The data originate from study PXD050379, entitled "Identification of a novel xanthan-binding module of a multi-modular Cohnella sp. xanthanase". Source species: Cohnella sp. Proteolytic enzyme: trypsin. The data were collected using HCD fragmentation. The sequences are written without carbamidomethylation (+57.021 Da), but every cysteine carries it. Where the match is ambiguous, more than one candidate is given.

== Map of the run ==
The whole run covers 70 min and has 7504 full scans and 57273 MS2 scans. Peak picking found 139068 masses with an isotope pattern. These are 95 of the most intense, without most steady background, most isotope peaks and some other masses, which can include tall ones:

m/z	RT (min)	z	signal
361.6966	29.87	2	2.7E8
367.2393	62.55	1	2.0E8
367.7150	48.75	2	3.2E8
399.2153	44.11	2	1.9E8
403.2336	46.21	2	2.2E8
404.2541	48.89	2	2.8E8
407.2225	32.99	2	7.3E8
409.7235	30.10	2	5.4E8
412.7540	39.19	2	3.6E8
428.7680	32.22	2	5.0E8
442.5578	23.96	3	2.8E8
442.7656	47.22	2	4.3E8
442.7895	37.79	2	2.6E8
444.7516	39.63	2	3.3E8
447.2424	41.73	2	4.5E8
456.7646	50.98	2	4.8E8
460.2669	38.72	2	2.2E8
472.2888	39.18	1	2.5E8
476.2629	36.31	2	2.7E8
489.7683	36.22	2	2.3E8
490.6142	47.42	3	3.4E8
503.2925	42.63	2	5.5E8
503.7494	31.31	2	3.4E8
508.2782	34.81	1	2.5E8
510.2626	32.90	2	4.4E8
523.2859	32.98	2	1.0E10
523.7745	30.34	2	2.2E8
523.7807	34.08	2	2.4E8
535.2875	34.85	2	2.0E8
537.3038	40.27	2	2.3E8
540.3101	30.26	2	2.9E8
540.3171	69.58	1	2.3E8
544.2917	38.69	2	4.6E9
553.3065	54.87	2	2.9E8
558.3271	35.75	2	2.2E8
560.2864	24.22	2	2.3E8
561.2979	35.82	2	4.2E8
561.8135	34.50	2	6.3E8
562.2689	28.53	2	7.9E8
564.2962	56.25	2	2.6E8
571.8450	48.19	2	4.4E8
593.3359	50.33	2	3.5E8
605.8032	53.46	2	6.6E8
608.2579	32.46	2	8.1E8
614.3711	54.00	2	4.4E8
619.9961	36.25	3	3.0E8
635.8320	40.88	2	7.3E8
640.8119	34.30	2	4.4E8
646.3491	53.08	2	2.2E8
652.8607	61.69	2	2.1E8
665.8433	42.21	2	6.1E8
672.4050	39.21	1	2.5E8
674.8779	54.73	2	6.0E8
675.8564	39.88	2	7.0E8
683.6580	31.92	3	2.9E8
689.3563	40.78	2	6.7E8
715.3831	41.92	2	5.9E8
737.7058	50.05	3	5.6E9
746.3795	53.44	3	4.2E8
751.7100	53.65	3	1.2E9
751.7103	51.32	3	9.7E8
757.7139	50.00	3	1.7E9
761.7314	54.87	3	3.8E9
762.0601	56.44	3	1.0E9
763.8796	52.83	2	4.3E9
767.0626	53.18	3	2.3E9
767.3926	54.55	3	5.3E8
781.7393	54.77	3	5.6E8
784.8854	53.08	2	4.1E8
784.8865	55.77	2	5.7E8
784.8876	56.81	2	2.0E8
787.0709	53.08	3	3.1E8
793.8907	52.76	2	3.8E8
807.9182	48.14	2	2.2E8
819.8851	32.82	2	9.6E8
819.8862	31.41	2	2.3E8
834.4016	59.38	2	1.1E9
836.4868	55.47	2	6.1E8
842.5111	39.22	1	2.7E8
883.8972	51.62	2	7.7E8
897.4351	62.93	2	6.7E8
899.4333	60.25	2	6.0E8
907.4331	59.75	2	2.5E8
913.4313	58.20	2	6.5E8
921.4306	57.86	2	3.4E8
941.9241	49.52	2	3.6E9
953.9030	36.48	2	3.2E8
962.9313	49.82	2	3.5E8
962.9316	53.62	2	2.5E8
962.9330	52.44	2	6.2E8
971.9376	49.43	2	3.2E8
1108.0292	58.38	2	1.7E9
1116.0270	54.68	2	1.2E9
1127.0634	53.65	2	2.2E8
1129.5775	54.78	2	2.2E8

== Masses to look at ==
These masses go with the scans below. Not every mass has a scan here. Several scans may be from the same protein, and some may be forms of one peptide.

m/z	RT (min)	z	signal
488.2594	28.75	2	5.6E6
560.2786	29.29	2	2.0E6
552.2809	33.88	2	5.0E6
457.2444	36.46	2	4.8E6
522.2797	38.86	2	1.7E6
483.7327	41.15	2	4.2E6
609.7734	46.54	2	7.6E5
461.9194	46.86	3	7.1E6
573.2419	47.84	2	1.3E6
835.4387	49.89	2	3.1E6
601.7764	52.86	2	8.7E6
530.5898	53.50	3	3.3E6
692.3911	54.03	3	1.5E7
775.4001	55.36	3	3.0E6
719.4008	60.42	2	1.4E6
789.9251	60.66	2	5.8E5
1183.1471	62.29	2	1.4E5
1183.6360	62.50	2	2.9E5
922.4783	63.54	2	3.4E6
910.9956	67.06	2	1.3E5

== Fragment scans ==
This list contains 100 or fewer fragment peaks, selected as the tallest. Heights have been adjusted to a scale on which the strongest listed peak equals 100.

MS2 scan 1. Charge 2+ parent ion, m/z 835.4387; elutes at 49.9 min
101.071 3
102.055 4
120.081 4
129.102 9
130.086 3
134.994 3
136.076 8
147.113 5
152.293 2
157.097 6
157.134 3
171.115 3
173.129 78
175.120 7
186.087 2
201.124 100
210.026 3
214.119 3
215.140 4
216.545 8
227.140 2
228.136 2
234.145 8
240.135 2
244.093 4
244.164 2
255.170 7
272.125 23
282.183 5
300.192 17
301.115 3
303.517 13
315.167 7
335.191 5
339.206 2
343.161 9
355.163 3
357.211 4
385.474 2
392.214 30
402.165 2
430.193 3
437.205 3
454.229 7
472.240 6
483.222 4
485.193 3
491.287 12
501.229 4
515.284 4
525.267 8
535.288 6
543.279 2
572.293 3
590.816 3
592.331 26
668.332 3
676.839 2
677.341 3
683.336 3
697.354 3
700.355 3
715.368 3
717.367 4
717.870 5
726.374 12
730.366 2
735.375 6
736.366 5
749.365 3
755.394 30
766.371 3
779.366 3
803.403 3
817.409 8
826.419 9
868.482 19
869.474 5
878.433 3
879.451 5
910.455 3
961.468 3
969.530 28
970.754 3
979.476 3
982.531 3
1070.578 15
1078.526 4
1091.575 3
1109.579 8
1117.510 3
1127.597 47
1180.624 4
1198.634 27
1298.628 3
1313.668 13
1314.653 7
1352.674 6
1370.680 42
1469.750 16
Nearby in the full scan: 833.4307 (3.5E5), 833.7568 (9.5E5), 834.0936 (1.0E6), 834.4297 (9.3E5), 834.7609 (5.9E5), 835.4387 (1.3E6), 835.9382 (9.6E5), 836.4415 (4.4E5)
Fragment matches: 147.113 [y1] | 234.145 [y2] | 335.191 [y3] | 392.214 [y4] | 491.287 [y5] | 592.331 [y6] | 755.394 [y7] | 868.482 [y8] | 969.530 [y9] | 1070.578 [y10] | 1127.597 [y11] | 1198.634 [y12] | 1313.668 [y13] | 1370.680 [y14] | 1469.750 [y15] | 735.375 [y15++] | 201.124 [b2] | 300.192 [b3] | 357.211 [b4] | 472.240 [b5] | 543.279 [b6] | 129.102 [y1-H2O] | 130.086 [y1-NH3] | 1109.579 [y11-H2O] | 1180.624 [y12-H2O] | 590.816 [y12-H2O++] | 1352.674 [y14-H2O] | 676.839 [y14-H2O++] | 677.341 [y14-NH3++] | 726.374 [y15-H2O++] | 282.183 [b3-H2O] | 339.206 [b4-H2O] | 454.229 [b5-H2O] | 525.267 [b6-H2O] | 683.336 [b8-H2O] | 173.129 [a2] | 515.284 [a6] | 157.097 [internal-VG] | 215.140 [internal-TL] | 244.093 [internal-GDA] | 272.125 [internal-VGD] | 301.115 [internal-GDAG] | 343.161 [internal-VGDA] | 136.076 [imm Y]
Suggested sequence: SIVGDAGTTLYTVGTSK, very strong
Protein: Diaminopimelate decarboxylase (lysA, A0ABT6TF09, Cohnella hashimotonis)

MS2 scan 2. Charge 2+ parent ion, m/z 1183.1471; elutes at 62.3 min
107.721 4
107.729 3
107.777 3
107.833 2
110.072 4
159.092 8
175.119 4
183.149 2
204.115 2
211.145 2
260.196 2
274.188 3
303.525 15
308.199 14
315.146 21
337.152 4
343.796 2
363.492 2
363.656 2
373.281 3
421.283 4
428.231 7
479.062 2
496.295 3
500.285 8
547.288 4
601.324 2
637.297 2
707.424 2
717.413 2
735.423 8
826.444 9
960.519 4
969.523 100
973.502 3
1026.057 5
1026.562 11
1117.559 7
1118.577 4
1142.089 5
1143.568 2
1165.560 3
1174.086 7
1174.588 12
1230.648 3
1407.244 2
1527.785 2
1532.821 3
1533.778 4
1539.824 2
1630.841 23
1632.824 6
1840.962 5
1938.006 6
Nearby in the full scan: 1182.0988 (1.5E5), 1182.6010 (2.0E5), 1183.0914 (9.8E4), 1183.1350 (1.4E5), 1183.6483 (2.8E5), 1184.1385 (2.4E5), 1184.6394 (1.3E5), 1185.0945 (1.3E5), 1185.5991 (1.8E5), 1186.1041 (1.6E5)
Fragment matches: 175.119 [y1] | 274.188 [y2] | 500.285 [y4] | 601.324 [y5] | 826.444 [y7] | 973.502 [y8] | 1117.559 [y10] | 1230.648 [y11] | 1533.778 [y14] | 1630.841 [y15] | 1840.962 [y17] | 1938.006 [y18] | 969.523 [y18++] | 1026.057 [y19++] | 315.146 [b2] | 428.231 [b3] | 735.423 [b6] | 1539.824 [b14] | 960.519 [y18-H2O++] | 717.413 [b6-H2O] | 1118.577 [b10-NH3] | 707.424 [a6] | 183.149 [internal-LP-CO] | 211.145 [internal-LP] | 308.199 [internal-LPP] | 421.283 [internal-LPPL] | 159.092 [imm W] | 1026.562 [y19++ isotope]
Suggested sequence: WQLPPLPTTTIGSFPQTPEVR, strong
Protein: 5-methyltetrahydropteroyltriglutamate--homocysteine methyltransferase (metE, A0ABT6TE41, Cohnella hashimotonis)

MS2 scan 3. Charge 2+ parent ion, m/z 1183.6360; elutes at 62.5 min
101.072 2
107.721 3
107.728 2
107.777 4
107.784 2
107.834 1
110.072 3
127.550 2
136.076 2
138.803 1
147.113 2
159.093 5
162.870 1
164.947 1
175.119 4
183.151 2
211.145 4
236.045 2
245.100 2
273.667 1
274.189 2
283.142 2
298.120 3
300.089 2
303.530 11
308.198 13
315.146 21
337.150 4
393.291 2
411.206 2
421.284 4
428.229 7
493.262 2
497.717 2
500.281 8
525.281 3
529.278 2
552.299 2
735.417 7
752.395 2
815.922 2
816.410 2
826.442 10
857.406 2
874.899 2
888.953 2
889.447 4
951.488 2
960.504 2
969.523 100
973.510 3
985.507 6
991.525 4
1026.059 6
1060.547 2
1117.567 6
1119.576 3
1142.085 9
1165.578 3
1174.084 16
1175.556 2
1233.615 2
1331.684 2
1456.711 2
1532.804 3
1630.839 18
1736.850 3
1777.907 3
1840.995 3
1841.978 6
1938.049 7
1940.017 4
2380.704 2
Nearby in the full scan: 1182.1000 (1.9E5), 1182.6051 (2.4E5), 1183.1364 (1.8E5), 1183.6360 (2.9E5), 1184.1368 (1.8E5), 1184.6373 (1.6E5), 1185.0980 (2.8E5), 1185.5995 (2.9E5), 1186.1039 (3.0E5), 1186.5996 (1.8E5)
Fragment matches: 175.119 [y1] | 274.189 [y2] | 500.281 [y4] | 826.442 [y7] | 973.510 [y8] | 1060.547 [y9] | 1117.567 [y10] | 1331.684 [y12] | 1630.839 [y15] | 815.922 [y15++] | 1840.995 [y17] | 1938.049 [y18] | 969.523 [y18++] | 1026.059 [y19++] | 315.146 [b2] | 428.229 [b3] | 525.281 [b4] | 735.417 [b6] | 960.504 [y18-H2O++] | 298.120 [b2-NH3] | 411.206 [b3-NH3] | 183.151 [internal-LP-CO] | 211.145 [internal-LP] | 308.198 [internal-LPP] | 421.284 [internal-LPPL] | 101.072 [imm Q] | 159.093 [imm W]
Suggested sequence: WQLPPLPTTTIGSFPQTPEVR as its M+1 isotope, very strong
Protein: 5-methyltetrahydropteroyltriglutamate--homocysteine methyltransferase (metE, A0ABT6TE41, Cohnella hashimotonis)

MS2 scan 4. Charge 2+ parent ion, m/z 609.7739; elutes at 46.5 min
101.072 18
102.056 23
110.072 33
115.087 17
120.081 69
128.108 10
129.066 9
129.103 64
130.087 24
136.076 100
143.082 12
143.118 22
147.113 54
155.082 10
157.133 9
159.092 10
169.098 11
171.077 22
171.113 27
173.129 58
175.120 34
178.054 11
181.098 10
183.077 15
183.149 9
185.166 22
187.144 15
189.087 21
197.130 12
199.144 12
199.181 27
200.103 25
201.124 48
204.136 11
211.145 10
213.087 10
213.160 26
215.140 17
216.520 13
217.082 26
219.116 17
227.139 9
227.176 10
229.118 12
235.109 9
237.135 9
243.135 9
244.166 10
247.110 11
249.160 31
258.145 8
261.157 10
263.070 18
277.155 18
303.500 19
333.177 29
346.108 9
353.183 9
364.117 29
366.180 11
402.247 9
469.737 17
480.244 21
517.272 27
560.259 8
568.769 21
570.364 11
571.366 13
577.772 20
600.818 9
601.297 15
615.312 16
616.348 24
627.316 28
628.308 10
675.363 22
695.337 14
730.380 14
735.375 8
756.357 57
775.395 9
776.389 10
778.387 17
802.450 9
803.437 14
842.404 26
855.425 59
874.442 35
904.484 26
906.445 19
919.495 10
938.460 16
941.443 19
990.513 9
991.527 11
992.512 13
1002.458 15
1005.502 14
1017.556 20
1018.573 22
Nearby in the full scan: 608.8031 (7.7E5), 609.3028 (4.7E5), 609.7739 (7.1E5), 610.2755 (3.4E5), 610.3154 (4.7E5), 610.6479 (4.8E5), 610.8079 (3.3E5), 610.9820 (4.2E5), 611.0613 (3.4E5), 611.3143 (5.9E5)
Fragment matches: 147.113 [y1] | 333.177 [y3] | 480.244 [y4] | 627.316 [y5] | 756.357 [y6] | 855.425 [y7] | 1002.458 [y8] | 217.082 [b2] | 364.117 [b3] | 129.103 [y1-H2O] | 130.087 [y1-NH3] | 258.145 [y2-H2O] | 938.460 [y8-CH4SO] | 346.108 [b3-H2O] | 189.087 [a2] | 577.772 [prec-CH4SO++] | 102.056 [imm E] | 120.081 [imm F]
Suggested sequence: TDM(+15.99)VEFFGEK, very strong
Protein: 5-methyltetrahydropteroyltriglutamate--homocysteine methyltransferase (metE, A0ABT6TE41, Cohnella hashimotonis)

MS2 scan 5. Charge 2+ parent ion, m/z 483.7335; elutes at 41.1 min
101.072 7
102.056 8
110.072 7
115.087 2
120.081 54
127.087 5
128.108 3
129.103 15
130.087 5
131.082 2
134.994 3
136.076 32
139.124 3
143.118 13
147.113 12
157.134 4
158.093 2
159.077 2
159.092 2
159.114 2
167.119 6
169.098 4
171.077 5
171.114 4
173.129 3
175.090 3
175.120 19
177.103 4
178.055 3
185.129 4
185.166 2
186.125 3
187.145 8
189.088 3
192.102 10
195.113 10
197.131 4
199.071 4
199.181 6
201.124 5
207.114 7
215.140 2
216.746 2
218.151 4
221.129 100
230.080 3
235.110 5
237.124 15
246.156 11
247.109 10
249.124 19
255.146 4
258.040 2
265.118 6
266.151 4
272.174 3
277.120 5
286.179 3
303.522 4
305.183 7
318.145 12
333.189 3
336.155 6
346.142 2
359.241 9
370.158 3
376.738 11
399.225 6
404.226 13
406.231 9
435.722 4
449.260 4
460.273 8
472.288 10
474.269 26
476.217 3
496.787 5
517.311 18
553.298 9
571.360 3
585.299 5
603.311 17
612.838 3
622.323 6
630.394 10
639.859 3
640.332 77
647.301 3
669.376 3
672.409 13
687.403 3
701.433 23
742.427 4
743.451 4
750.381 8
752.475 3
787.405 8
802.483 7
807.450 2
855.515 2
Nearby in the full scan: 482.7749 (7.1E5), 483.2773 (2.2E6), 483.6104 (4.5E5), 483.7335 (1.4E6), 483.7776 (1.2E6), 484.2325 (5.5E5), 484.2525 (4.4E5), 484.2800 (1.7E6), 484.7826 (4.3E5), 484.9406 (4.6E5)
Fragment matches: 175.120 [y1] | 246.156 [y2] | 359.241 [y3] | 474.269 [y4] | 603.311 [y5] | 750.381 [y6] | 158.093 [y1-NH3] | 585.299 [y5-H2O] | 199.071 [b2-H2O] | 346.142 [b3-H2O] | 102.056 [a1] | 189.088 [a2] | 336.155 [a3] | 120.081 [imm F]
Suggested sequence: ESFEDIAR, very strong
Protein: Diaminopimelate decarboxylase (lysA, A0ABT6TF09, Cohnella hashimotonis)

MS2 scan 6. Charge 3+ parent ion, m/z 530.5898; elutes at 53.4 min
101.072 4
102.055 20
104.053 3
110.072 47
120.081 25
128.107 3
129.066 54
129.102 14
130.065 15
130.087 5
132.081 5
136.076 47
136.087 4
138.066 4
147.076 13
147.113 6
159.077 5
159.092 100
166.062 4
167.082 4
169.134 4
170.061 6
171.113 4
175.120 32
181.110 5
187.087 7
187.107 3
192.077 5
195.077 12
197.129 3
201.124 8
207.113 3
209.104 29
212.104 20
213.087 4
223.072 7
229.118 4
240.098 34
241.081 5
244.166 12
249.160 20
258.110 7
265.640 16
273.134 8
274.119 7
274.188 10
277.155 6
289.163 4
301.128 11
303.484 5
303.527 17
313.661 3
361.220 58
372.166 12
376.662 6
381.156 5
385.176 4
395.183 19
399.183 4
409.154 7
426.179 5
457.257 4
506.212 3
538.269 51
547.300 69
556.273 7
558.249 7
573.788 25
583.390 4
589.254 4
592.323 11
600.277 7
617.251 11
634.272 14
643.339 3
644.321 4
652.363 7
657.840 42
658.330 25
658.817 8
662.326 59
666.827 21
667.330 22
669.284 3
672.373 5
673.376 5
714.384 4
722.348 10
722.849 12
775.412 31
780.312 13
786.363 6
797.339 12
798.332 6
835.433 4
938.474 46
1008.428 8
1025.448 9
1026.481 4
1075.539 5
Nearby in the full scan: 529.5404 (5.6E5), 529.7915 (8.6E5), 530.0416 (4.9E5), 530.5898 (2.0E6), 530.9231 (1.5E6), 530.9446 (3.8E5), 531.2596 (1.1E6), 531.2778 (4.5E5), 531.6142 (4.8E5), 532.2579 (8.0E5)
Fragment matches: no ion series assigned
Suggested sequence: no reliable match

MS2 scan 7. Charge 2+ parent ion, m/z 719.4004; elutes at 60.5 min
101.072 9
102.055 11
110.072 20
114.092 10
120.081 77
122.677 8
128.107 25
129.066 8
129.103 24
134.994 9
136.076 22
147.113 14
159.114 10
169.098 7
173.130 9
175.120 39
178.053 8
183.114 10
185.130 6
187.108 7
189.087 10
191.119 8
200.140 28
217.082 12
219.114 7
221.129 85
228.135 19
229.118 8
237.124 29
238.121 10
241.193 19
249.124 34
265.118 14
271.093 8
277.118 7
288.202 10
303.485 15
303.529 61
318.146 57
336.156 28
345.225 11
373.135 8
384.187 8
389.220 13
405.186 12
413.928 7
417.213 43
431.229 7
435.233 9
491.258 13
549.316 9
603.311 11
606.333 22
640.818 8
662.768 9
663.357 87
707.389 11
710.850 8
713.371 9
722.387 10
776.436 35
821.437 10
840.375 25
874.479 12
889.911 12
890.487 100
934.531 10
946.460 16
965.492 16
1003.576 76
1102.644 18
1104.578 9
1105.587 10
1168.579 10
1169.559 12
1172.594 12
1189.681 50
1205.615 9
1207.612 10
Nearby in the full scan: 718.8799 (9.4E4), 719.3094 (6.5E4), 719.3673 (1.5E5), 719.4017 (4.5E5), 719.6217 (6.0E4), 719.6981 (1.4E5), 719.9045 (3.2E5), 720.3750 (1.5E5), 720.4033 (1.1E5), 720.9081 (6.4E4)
Fragment matches: 175.120 [y1] | 288.202 [y2] | 345.225 [y3] | 549.316 [y5] | 606.333 [y6] | 663.357 [y7] | 776.436 [y8] | 890.487 [y9] | 1003.576 [y10] | 1102.644 [y11] | 1189.681 [y12] | 249.124 [b2] | 336.156 [b3] | 318.146 [b3-H2O] | 417.213 [b4-H2O] | 221.129 [a2] | 159.114 [internal-SV-CO] | 169.098 [internal-SV-H2O] | 187.108 [internal-SV] | 200.140 [internal-IN-CO] | 228.135 [internal-IN] | 120.081 [imm F]
Suggested sequence: TFSVINLGGGFGIR, very strong
Protein: Diaminopimelate decarboxylase (lysA, A0ABT6TF09, Cohnella hashimotonis)

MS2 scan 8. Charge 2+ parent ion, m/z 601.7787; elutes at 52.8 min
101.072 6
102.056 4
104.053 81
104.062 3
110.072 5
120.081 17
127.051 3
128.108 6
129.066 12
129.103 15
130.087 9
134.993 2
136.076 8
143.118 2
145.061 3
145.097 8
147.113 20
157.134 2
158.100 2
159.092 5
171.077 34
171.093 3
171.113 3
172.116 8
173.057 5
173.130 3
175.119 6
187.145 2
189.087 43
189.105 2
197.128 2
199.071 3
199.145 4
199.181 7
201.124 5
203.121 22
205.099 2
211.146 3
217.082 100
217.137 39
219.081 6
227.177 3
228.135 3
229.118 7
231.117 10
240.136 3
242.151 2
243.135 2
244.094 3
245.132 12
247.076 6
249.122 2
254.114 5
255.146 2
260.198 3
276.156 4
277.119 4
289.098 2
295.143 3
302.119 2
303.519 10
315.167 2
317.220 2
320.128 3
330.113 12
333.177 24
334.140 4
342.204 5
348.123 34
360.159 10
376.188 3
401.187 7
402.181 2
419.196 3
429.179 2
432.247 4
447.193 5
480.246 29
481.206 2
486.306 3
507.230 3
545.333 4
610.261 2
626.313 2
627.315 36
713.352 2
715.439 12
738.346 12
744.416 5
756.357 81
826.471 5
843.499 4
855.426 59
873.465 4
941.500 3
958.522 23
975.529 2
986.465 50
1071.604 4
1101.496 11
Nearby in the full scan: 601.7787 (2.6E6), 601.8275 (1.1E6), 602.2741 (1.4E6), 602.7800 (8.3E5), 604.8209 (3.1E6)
Compared with scan 4, this peptide measures about 15.99 Da lighter. The peaks in common include that scan's b2, y1, y3, y4, y5, y6 and y7. Shifted by that mass: scan 4's b3 to 348.123, y8 to 986.465.
Fragment matches: 147.113 [y1] | 276.156 [y2] | 333.177 [y3] | 480.246 [y4] | 627.315 [y5] | 756.357 [y6] | 855.426 [y7] | 986.465 [y8] | 1101.496 [y9] | 217.082 [b2] | 348.123 [b3] | 447.193 [b4] | 129.103 [y1-H2O] | 130.087 [y1-NH3] | 315.167 [y3-H2O] | 738.346 [y6-H2O] | 199.071 [b2-H2O] | 330.113 [b3-H2O] | 429.179 [b4-H2O] | 189.087 [a2] | 320.128 [a3] | 419.196 [a4] | 201.124 [internal-VE-CO] | 203.121 [internal-MV-CO] | 205.099 [internal-FG] | 219.081 [internal-DM-CO] | 229.118 [internal-VE] | 231.117 [internal-MV] | 247.076 [internal-DM] | 249.122 [internal-EF-CO] | 277.119 [internal-EF] | 295.143 [internal-FF] | 334.140 [internal-FGE] | 360.159 [internal-MVE] | 376.188 [internal-VEF] | 481.206 [internal-EFFG] | 507.230 [internal-MVEF] | 102.056 [imm E] | 104.053 [imm M] | 120.081 [imm F]
Suggested sequence: TDMVEFFGEK, very strong
Protein: 5-methyltetrahydropteroyltriglutamate--homocysteine methyltransferase (metE, A0ABT6TE41, Cohnella hashimotonis)

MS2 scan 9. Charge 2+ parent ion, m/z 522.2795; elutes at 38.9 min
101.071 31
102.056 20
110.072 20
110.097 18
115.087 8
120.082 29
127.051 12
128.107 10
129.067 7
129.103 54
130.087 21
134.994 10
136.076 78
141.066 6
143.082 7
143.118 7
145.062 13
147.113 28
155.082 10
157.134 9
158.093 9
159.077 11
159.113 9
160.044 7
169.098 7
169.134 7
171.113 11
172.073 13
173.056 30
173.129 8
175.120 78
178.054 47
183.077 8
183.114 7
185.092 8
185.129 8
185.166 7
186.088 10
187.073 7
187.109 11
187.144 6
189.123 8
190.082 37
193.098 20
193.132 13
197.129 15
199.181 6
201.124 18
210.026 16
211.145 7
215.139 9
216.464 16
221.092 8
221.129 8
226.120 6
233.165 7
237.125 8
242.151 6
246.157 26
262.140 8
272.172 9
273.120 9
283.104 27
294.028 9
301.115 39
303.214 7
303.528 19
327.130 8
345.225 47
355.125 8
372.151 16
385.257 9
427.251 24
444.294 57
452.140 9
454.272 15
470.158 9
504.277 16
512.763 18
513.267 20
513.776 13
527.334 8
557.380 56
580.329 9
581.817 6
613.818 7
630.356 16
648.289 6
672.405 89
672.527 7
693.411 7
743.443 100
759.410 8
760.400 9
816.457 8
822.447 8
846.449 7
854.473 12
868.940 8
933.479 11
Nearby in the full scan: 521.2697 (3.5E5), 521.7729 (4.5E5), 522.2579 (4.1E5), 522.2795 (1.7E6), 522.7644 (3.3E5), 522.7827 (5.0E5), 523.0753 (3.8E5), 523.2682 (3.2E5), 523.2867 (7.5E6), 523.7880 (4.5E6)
Fragment matches: 175.120 [y1] | 246.157 [y2] | 345.225 [y3] | 444.294 [y4] | 557.380 [y5] | 672.405 [y6] | 743.443 [y7] | 173.056 [b2] | 301.115 [b3] | 372.151 [b4] | 158.093 [y1-NH3] | 854.473 [y8-NH3] | 427.251 [y8-H2O++] | 283.104 [b3-H2O] | 355.125 [b4-NH3] | 145.062 [a2] | 273.120 [a3] | 101.071 [imm Q]
Suggested sequence: DGQADLVVAR, very strong
Protein: Diaminopimelate decarboxylase (lysA, A0ABT6TF09, Cohnella hashimotonis)

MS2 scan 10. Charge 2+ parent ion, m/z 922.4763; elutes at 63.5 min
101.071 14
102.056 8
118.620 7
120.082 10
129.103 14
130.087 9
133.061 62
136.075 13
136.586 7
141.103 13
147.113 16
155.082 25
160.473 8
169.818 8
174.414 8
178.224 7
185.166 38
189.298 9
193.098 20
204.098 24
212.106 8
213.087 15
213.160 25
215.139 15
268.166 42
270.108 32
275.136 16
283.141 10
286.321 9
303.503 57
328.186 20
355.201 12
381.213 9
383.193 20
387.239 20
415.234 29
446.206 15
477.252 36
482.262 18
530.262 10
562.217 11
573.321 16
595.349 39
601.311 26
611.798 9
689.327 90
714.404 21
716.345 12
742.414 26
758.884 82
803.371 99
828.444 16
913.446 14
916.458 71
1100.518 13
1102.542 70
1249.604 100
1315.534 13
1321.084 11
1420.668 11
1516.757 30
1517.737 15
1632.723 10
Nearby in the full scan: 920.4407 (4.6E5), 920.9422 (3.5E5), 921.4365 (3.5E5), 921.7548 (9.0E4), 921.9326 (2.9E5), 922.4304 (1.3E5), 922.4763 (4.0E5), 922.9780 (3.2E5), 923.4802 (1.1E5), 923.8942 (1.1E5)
Fragment matches: 147.113 [y1] | 477.252 [y4] | 689.327 [y6] | 803.371 [y7] | 916.458 [y8] | 1102.542 [y9] | 1249.604 [y10] | 1516.757 [y13] | 758.884 [y13++] | 213.160 [b2] | 328.186 [b3] | 482.262 [b5] | 595.349 [b6] | 742.414 [b7] | 129.103 [y1-H2O] | 130.087 [y1-NH3] | 185.166 [a2] | 155.082 [internal-PG] | 213.087 [internal-DP] | 268.166 [internal-PGL] | 270.108 [internal-DPG] | 383.193 [internal-LDPG] | 415.234 [internal-PGLF] | 601.311 [internal-PGLFW] | 120.082 [imm F]
Suggested sequence: VLDPGLFWINPDCGLK, very strong
Protein: 5-methyltetrahydropteroyltriglutamate--homocysteine methyltransferase (metE, A0ABT6TE41, Cohnella hashimotonis)

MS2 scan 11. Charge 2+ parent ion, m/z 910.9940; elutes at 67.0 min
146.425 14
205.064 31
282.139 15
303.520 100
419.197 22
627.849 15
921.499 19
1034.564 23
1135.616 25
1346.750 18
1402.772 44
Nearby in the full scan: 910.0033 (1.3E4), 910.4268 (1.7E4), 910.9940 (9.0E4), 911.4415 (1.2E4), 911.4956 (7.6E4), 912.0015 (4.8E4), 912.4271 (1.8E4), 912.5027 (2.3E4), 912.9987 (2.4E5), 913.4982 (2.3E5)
Fragment matches: 921.499 [y7] | 1034.564 [y8] | 1135.616 [y9] | 1402.772 [y12] | 205.064 [b2] | 419.197 [b4]
Suggested sequence: GM(+15.99)LTGPITILNWSFVR, strong
Protein: 5-methyltetrahydropteroyltriglutamate--homocysteine methyltransferase (metE, A0ABT6TE41, Cohnella hashimotonis)

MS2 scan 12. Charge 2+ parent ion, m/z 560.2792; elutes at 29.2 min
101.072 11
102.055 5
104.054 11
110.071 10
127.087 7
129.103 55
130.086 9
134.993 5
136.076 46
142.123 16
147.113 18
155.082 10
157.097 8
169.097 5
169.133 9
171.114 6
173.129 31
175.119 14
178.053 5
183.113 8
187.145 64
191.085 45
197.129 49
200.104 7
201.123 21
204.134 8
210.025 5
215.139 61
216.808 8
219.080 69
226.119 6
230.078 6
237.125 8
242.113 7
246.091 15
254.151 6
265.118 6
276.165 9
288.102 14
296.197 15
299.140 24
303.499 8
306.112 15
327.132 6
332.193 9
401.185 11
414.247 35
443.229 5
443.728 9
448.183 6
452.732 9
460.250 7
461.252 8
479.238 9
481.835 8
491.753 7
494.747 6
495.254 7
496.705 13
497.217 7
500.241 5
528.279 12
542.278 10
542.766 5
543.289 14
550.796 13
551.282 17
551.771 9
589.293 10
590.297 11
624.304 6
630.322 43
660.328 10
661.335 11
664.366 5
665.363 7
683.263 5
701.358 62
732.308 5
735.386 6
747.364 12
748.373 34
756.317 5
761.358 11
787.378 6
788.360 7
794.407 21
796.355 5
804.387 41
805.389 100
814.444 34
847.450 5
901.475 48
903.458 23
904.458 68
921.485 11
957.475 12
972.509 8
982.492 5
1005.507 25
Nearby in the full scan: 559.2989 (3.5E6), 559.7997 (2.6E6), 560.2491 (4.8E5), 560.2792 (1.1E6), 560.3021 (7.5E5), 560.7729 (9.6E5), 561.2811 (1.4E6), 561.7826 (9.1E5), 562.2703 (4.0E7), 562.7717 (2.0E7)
Fragment matches: 175.119 [y1] | 414.247 [y4] | 543.289 [y5] | 630.322 [y6] | 701.358 [y7] | 814.444 [y8] | 901.475 [y9] | 972.509 [y10] | 219.080 [b2] | 306.112 [b3] | 155.082 [b2-CH4SO] | 242.113 [b3-CH4SO] | 288.102 [b3-H2O] | 401.185 [b4-H2O] | 191.085 [a2] | 528.279 [prec-CH4SO++] | 102.055 [imm E] | 104.054 [imm M]
Suggested sequence: M(+15.99)ASLASEPAAR, very strong
Protein: 5-methyltetrahydropteroyltriglutamate--homocysteine methyltransferase (metE, A0ABT6TE41, Cohnella hashimotonis)
Looks chimeric with: ITVGSAEQNAK [z=2] - 147.113 [y1] | 215.139 [b2] | 332.193 [y3] | 460.250 [y4] | 589.293 [y5] | 660.328 [y6] | 747.364 [y7] | 804.387 [y8] | 903.458 [y9]

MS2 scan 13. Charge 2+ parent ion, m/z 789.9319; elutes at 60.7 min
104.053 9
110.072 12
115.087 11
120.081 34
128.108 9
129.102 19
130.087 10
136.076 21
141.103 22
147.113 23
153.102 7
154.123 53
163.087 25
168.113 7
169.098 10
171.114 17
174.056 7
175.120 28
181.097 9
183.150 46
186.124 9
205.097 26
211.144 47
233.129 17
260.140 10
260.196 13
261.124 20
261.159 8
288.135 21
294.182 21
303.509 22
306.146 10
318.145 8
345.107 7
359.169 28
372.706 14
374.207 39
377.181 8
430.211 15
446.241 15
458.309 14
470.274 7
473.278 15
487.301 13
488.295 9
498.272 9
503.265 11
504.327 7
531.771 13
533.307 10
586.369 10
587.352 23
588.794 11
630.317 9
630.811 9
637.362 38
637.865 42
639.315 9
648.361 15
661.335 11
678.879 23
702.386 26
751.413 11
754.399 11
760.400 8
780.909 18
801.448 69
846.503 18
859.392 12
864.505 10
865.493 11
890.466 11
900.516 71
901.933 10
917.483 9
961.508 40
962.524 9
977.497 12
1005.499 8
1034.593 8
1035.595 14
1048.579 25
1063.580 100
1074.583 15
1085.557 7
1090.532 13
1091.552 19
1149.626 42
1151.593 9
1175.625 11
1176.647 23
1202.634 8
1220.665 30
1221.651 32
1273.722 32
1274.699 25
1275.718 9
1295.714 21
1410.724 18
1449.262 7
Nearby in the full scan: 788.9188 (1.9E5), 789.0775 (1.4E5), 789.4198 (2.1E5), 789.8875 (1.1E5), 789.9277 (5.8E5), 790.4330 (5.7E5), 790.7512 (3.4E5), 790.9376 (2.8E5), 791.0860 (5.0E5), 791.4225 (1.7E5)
Fragment matches: 175.120 [y1] | 458.309 [y4] | 587.352 [y5] | 702.386 [y6] | 801.448 [y7] | 900.516 [y8] | 1063.580 [y9] | 1273.722 [y11] | 637.362 [y11++] | 205.097 [b2] | 306.146 [b3] | 678.879 [y12-H2O++] | 288.135 [b3-H2O] | 498.272 [b5-H2O] | 661.335 [b6-H2O] | 760.400 [b7-H2O] | 374.207 [internal-PLY] | 473.278 [internal-PLYV] | 120.081 [imm F] | 136.076 [imm Y] | 637.865 [y11++ isotope]
Suggested sequence: FGTPLYVVDEALVR, very strong
Protein: Diaminopimelate decarboxylase (lysA, A0ABT6TF09, Cohnella hashimotonis)

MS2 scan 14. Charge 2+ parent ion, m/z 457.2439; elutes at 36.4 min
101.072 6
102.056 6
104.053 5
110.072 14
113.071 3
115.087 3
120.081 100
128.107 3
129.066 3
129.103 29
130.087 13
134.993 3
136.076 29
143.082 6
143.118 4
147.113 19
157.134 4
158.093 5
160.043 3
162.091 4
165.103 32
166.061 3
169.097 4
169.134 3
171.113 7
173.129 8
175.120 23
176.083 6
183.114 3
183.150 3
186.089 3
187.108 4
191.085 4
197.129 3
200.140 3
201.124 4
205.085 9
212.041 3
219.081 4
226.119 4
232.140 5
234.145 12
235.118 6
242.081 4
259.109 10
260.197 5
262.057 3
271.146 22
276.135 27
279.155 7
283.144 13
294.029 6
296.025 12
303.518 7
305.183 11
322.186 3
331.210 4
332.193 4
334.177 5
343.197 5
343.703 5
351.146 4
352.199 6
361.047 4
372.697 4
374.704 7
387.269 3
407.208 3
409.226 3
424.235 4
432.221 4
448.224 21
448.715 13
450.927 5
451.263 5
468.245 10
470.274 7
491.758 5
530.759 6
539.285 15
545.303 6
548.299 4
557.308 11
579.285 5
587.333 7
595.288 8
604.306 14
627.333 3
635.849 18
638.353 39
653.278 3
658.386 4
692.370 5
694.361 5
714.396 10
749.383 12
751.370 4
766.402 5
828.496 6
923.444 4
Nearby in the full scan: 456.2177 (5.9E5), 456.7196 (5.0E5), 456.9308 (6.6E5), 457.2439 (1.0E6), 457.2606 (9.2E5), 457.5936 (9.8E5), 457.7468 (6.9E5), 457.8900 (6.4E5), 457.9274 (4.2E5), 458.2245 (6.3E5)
Fragment matches: 147.113 [y1] | 234.145 [y2] | 305.183 [y3] | 468.245 [y4] | 539.285 [y5] | 638.353 [y6] | 276.135 [b2] | 129.103 [y1-H2O] | 130.087 [y1-NH3] | 749.383 [y7-NH3] | 374.704 [y7-H2O++] | 259.109 [b2-NH3] | 334.177 [internal-VAY] | 101.072 [imm Q] | 120.081 [imm F] | 136.076 [imm Y]
Suggested sequence: FQVAYASK, very strong
Protein: Diaminopimelate decarboxylase (lysA, A0ABT6TF09, Cohnella hashimotonis)

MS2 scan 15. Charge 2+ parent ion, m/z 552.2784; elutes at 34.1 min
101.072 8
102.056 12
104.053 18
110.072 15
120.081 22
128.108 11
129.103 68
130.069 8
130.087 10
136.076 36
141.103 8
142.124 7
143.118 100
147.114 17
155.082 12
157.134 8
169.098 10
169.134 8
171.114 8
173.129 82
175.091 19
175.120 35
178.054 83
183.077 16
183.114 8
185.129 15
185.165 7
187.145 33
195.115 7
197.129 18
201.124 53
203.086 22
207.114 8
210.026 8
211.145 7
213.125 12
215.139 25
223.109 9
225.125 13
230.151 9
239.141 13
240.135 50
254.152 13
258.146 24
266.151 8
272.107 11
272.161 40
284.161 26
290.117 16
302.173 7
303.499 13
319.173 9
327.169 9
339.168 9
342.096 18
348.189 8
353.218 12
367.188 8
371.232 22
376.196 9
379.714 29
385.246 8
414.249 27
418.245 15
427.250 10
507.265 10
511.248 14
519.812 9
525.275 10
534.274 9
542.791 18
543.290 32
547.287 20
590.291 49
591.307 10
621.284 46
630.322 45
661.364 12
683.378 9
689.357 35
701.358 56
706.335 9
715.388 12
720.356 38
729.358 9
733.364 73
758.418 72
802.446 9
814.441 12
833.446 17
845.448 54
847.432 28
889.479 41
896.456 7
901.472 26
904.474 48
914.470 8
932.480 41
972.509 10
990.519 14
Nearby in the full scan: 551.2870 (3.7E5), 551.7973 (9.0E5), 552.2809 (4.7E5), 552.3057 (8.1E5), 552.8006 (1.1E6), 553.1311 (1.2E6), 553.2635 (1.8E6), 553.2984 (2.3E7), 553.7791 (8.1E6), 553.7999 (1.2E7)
Against scan 12, the neutral mass is about 16.00 Da lighter. The peaks in common include scan 12's y1, y4, y5, y6, y7, y8, y9 and y10. Moved by the same mass: that scan's b3 to 290.117.
Fragment matches: 175.120 [y1] | 414.249 [y4] | 543.290 [y5] | 630.322 [y6] | 701.358 [y7] | 814.441 [y8] | 901.472 [y9] | 972.509 [y10] | 203.086 [b2] | 290.117 [b3] | 525.275 [y5-H2O] | 272.107 [b3-H2O] | 175.091 [a2] | 102.056 [imm E] | 104.053 [imm M]
Suggested sequence: MASLASEPAAR, strong
Protein: 5-methyltetrahydropteroyltriglutamate--homocysteine methyltransferase (metE, A0ABT6TE41, Cohnella hashimotonis)

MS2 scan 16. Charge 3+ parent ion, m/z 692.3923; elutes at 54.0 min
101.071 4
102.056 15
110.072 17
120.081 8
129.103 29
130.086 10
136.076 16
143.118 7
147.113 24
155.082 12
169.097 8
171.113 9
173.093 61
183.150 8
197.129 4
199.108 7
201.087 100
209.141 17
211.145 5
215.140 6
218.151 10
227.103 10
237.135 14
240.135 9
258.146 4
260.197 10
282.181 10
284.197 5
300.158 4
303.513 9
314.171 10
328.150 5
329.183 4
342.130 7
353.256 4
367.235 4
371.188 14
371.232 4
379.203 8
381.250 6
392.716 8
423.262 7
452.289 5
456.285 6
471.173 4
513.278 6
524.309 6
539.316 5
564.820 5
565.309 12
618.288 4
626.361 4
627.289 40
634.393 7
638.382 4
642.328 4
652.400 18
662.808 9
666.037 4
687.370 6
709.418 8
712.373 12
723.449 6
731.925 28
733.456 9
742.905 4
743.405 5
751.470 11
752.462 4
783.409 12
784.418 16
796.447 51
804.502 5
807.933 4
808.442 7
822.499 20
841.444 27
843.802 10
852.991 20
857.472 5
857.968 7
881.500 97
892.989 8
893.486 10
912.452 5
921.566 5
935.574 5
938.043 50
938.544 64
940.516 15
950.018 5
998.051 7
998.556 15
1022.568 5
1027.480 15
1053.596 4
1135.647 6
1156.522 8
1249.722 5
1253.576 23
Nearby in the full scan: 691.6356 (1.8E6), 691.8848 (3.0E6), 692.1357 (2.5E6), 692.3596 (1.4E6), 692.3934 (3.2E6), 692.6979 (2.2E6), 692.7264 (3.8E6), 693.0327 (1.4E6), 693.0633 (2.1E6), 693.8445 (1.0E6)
Fragment matches: 147.113 [y1] | 260.197 [y2] | 423.262 [y3] | 524.309 [y4] | 687.370 [y5] | 784.418 [y6] | 392.716 [y6++] | 841.444 [y7] | 940.516 [y8] | 1053.596 [y9] | 1249.722 [y11] | 731.925 [y13++] | 796.447 [y14++] | 852.991 [y15++] | 881.500 [y16++] | 938.043 [y17++] | 201.087 [b2] | 314.171 [b3] | 1022.568 [b10] | 1135.647 [b11] | 129.103 [y1-H2O] | 130.086 [y1-NH3] | 173.093 [a2] | 143.118 [internal-LG-CO] | 155.082 [internal-GP] | 171.113 [internal-LG] | 197.129 [internal-PV] | 284.197 [internal-LGI] | 300.158 [internal-ELG] | 367.235 [internal-IVGP] | 102.056 [imm E] | 136.076 [imm Y] | 938.544 [y17++ isotope]
Suggested sequence: AELGIEGRPVIVGPYTYLK, very strong
Protein: 5-methyltetrahydropteroyltriglutamate--homocysteine methyltransferase (metE, A0ABT6TE41, Cohnella hashimotonis)

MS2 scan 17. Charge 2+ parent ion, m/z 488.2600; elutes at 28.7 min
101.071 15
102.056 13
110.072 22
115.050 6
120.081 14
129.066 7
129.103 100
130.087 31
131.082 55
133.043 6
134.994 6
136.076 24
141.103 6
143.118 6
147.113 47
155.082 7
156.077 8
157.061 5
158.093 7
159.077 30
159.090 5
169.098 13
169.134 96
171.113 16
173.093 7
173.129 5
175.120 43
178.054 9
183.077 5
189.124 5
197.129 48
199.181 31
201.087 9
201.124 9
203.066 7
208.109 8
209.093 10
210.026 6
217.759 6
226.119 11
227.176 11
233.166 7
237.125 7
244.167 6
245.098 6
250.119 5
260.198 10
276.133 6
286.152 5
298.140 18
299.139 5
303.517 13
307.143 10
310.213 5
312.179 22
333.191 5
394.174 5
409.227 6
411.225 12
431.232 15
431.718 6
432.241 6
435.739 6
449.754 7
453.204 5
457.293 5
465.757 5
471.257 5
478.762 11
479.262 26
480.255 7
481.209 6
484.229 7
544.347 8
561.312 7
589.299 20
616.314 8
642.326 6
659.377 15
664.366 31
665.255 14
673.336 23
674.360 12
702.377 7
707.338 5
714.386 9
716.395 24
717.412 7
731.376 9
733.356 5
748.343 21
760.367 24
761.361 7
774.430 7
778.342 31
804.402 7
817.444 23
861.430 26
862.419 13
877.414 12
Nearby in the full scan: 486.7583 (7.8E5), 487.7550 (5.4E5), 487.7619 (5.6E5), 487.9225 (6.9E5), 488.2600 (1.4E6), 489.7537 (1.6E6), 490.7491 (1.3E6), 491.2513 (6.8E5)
Fragment matches: 147.113 [y1] | 333.191 [y2] | 733.356 [y5] | 804.402 [y6] | 861.430 [y7] | 171.113 [b2] | 642.326 [b6] | 129.103 [y1-H2O] | 130.087 [y1-NH3] | 143.118 [a2] | 102.056 [imm E] | 159.090 [imm W]
Suggested sequence: IGADREWK as its M+1 isotope, weak
Protein: a variant or close relative of 5-methyltetrahydropteroyltriglutamate--homocysteine methyltransferase (metE, A0ABT6TE41, Cohnella hashimotonis), if the peptide is right

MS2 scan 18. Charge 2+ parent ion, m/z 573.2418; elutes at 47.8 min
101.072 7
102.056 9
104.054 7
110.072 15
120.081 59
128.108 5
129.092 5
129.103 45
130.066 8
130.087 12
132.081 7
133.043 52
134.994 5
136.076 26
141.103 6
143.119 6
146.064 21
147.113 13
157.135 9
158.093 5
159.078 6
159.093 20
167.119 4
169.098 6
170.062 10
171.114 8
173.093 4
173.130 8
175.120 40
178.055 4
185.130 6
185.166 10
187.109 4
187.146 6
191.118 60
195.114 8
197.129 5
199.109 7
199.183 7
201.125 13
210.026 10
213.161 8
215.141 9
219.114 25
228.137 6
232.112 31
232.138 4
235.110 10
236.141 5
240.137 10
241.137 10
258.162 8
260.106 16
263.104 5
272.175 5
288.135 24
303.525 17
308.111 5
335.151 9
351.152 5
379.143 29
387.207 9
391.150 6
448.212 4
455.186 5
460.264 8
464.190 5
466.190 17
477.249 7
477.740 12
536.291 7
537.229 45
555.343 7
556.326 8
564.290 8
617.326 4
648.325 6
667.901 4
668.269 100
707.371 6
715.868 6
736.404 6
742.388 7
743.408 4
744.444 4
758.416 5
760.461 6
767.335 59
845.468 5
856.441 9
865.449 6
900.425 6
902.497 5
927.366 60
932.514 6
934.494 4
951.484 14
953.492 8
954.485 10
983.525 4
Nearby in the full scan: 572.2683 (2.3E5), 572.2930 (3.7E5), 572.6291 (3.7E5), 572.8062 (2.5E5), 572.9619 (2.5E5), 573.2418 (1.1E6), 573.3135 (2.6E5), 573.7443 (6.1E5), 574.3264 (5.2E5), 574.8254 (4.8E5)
Fragment matches: 175.120 [y1] | 335.151 [y2] | 466.190 [y3] | 537.229 [y4] | 668.269 [y5] | 767.335 [y6] | 927.366 [y7] | 464.190 [y7++] | 219.114 [b2] | 379.143 [b3] | 158.093 [y1-NH3] | 191.118 [a2] | 351.152 [a3] | 391.150 [internal-CVM] | 104.054 [imm M] | 120.081 [imm F] | 133.043 [imm C(cam)]
Suggested sequence: AFCVMAMCR, very strong
Protein: Diaminopimelate decarboxylase (lysA, A0ABT6TF09, Cohnella hashimotonis)

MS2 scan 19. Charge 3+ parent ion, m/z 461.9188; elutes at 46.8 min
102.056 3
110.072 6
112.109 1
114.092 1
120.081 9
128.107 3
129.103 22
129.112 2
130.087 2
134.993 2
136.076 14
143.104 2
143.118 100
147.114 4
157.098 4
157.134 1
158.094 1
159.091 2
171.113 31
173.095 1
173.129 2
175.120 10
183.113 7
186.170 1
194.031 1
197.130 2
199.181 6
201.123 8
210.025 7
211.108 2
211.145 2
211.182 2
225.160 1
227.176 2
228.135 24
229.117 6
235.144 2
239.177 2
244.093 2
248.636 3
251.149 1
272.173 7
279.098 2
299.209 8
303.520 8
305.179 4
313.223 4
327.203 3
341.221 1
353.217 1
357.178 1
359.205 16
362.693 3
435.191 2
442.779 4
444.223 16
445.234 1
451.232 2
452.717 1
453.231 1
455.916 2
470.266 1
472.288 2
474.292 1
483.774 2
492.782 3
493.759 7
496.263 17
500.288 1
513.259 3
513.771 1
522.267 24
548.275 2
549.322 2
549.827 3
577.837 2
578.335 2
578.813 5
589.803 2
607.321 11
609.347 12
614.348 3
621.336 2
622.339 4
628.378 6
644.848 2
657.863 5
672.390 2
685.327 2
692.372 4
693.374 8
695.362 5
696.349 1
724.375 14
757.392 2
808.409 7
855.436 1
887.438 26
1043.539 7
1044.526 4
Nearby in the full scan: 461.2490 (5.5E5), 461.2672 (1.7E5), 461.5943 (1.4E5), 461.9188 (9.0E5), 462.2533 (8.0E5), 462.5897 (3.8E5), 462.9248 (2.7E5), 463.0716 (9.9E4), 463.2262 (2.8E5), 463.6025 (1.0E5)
Fragment matches: 175.120 [y1] | 272.173 [y2] | 359.205 [y3] | 496.263 [y4] | 248.636 [y4++] | 609.347 [y5] | 305.179 [y5++] | 724.375 [y6] | 362.693 [y6++] | 887.438 [y7] | 444.223 [y7++] | 493.759 [y8++] | 1043.539 [y9] | 522.267 [y9++] | 578.813 [y10++] | 607.321 [y11++] | 171.113 [b2] | 228.135 [b3] | 341.221 [b4] | 158.094 [y1-NH3] | 513.259 [y9-H2O++] | 757.392 [b8-H2O] | 143.118 [a2] | 313.223 [a4] | 455.916 [prec-H2O+++] | 692.372 [prec++] | 129.103 [internal-GV-CO] | 157.098 [internal-GV] | 201.123 [internal-DI-CO] | 229.117 [internal-DI] | 251.149 [internal-IH] | 279.098 [internal-YD] | 327.203 [internal-GLGV] | 435.191 [internal-GVYD] | 110.072 [imm H] | 129.112 [imm R] | 136.076 [imm Y]
Suggested sequence: GIGLGVYDIHSPR, very strong
Protein: 5-methyltetrahydropteroyltriglutamate--homocysteine methyltransferase (metE, A0ABT6TE41, Cohnella hashimotonis)

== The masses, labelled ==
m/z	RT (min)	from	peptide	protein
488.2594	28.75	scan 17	IGADREWK as its M+1 isotope (uncertain)	a variant or close relative of metE, if the peptide is right
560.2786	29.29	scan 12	M(+15.99)ASLASEPAAR	metE
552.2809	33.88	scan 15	MASLASEPAAR	metE
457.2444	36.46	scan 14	FQVAYASK	lysA
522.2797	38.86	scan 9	DGQADLVVAR	lysA
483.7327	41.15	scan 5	ESFEDIAR	lysA
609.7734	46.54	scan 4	TDM(+15.99)VEFFGEK	metE
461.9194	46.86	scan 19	GIGLGVYDIHSPR	metE
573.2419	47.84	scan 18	AFCVMAMCR	lysA
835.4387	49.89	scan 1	SIVGDAGTTLYTVGTSK	lysA
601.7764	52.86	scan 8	TDMVEFFGEK	metE
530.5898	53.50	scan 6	not assigned	-
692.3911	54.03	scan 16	AELGIEGRPVIVGPYTYLK	metE
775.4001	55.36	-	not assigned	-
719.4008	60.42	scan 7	TFSVINLGGGFGIR	lysA
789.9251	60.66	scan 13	FGTPLYVVDEALVR	lysA
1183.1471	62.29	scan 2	WQLPPLPTTTIGSFPQTPEVR	metE
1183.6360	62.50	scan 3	WQLPPLPTTTIGSFPQTPEVR as its M+1 isotope	metE
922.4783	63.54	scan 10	VLDPGLFWINPDCGLK	metE
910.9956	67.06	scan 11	GM(+15.99)LTGPITILNWSFVR	metE

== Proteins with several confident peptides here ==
- Scans 1, 5, 7, 9, 13, 14 and 18: 7 peptides of Diaminopimelate decarboxylase (lysA, A0ABT6TF09, Cohnella hashimotonis). These scans cover residues 29-42, 59-75, 239-252, 294-310 and 411-428 of its 443 residues.
- Scans 2, 3, 4, 8, 10, 11, 12, 15, 16 and 19: 7 peptides of 5-methyltetrahydropteroyltriglutamate--homocysteine methyltransferase (metE, A0ABT6TE41, Cohnella hashimotonis). These scans cover residues 146-164, 400-410, 425-445, 492-501, 554-569, 689-701 and 718-733 of its 763 residues. Scan 17 may belong here too.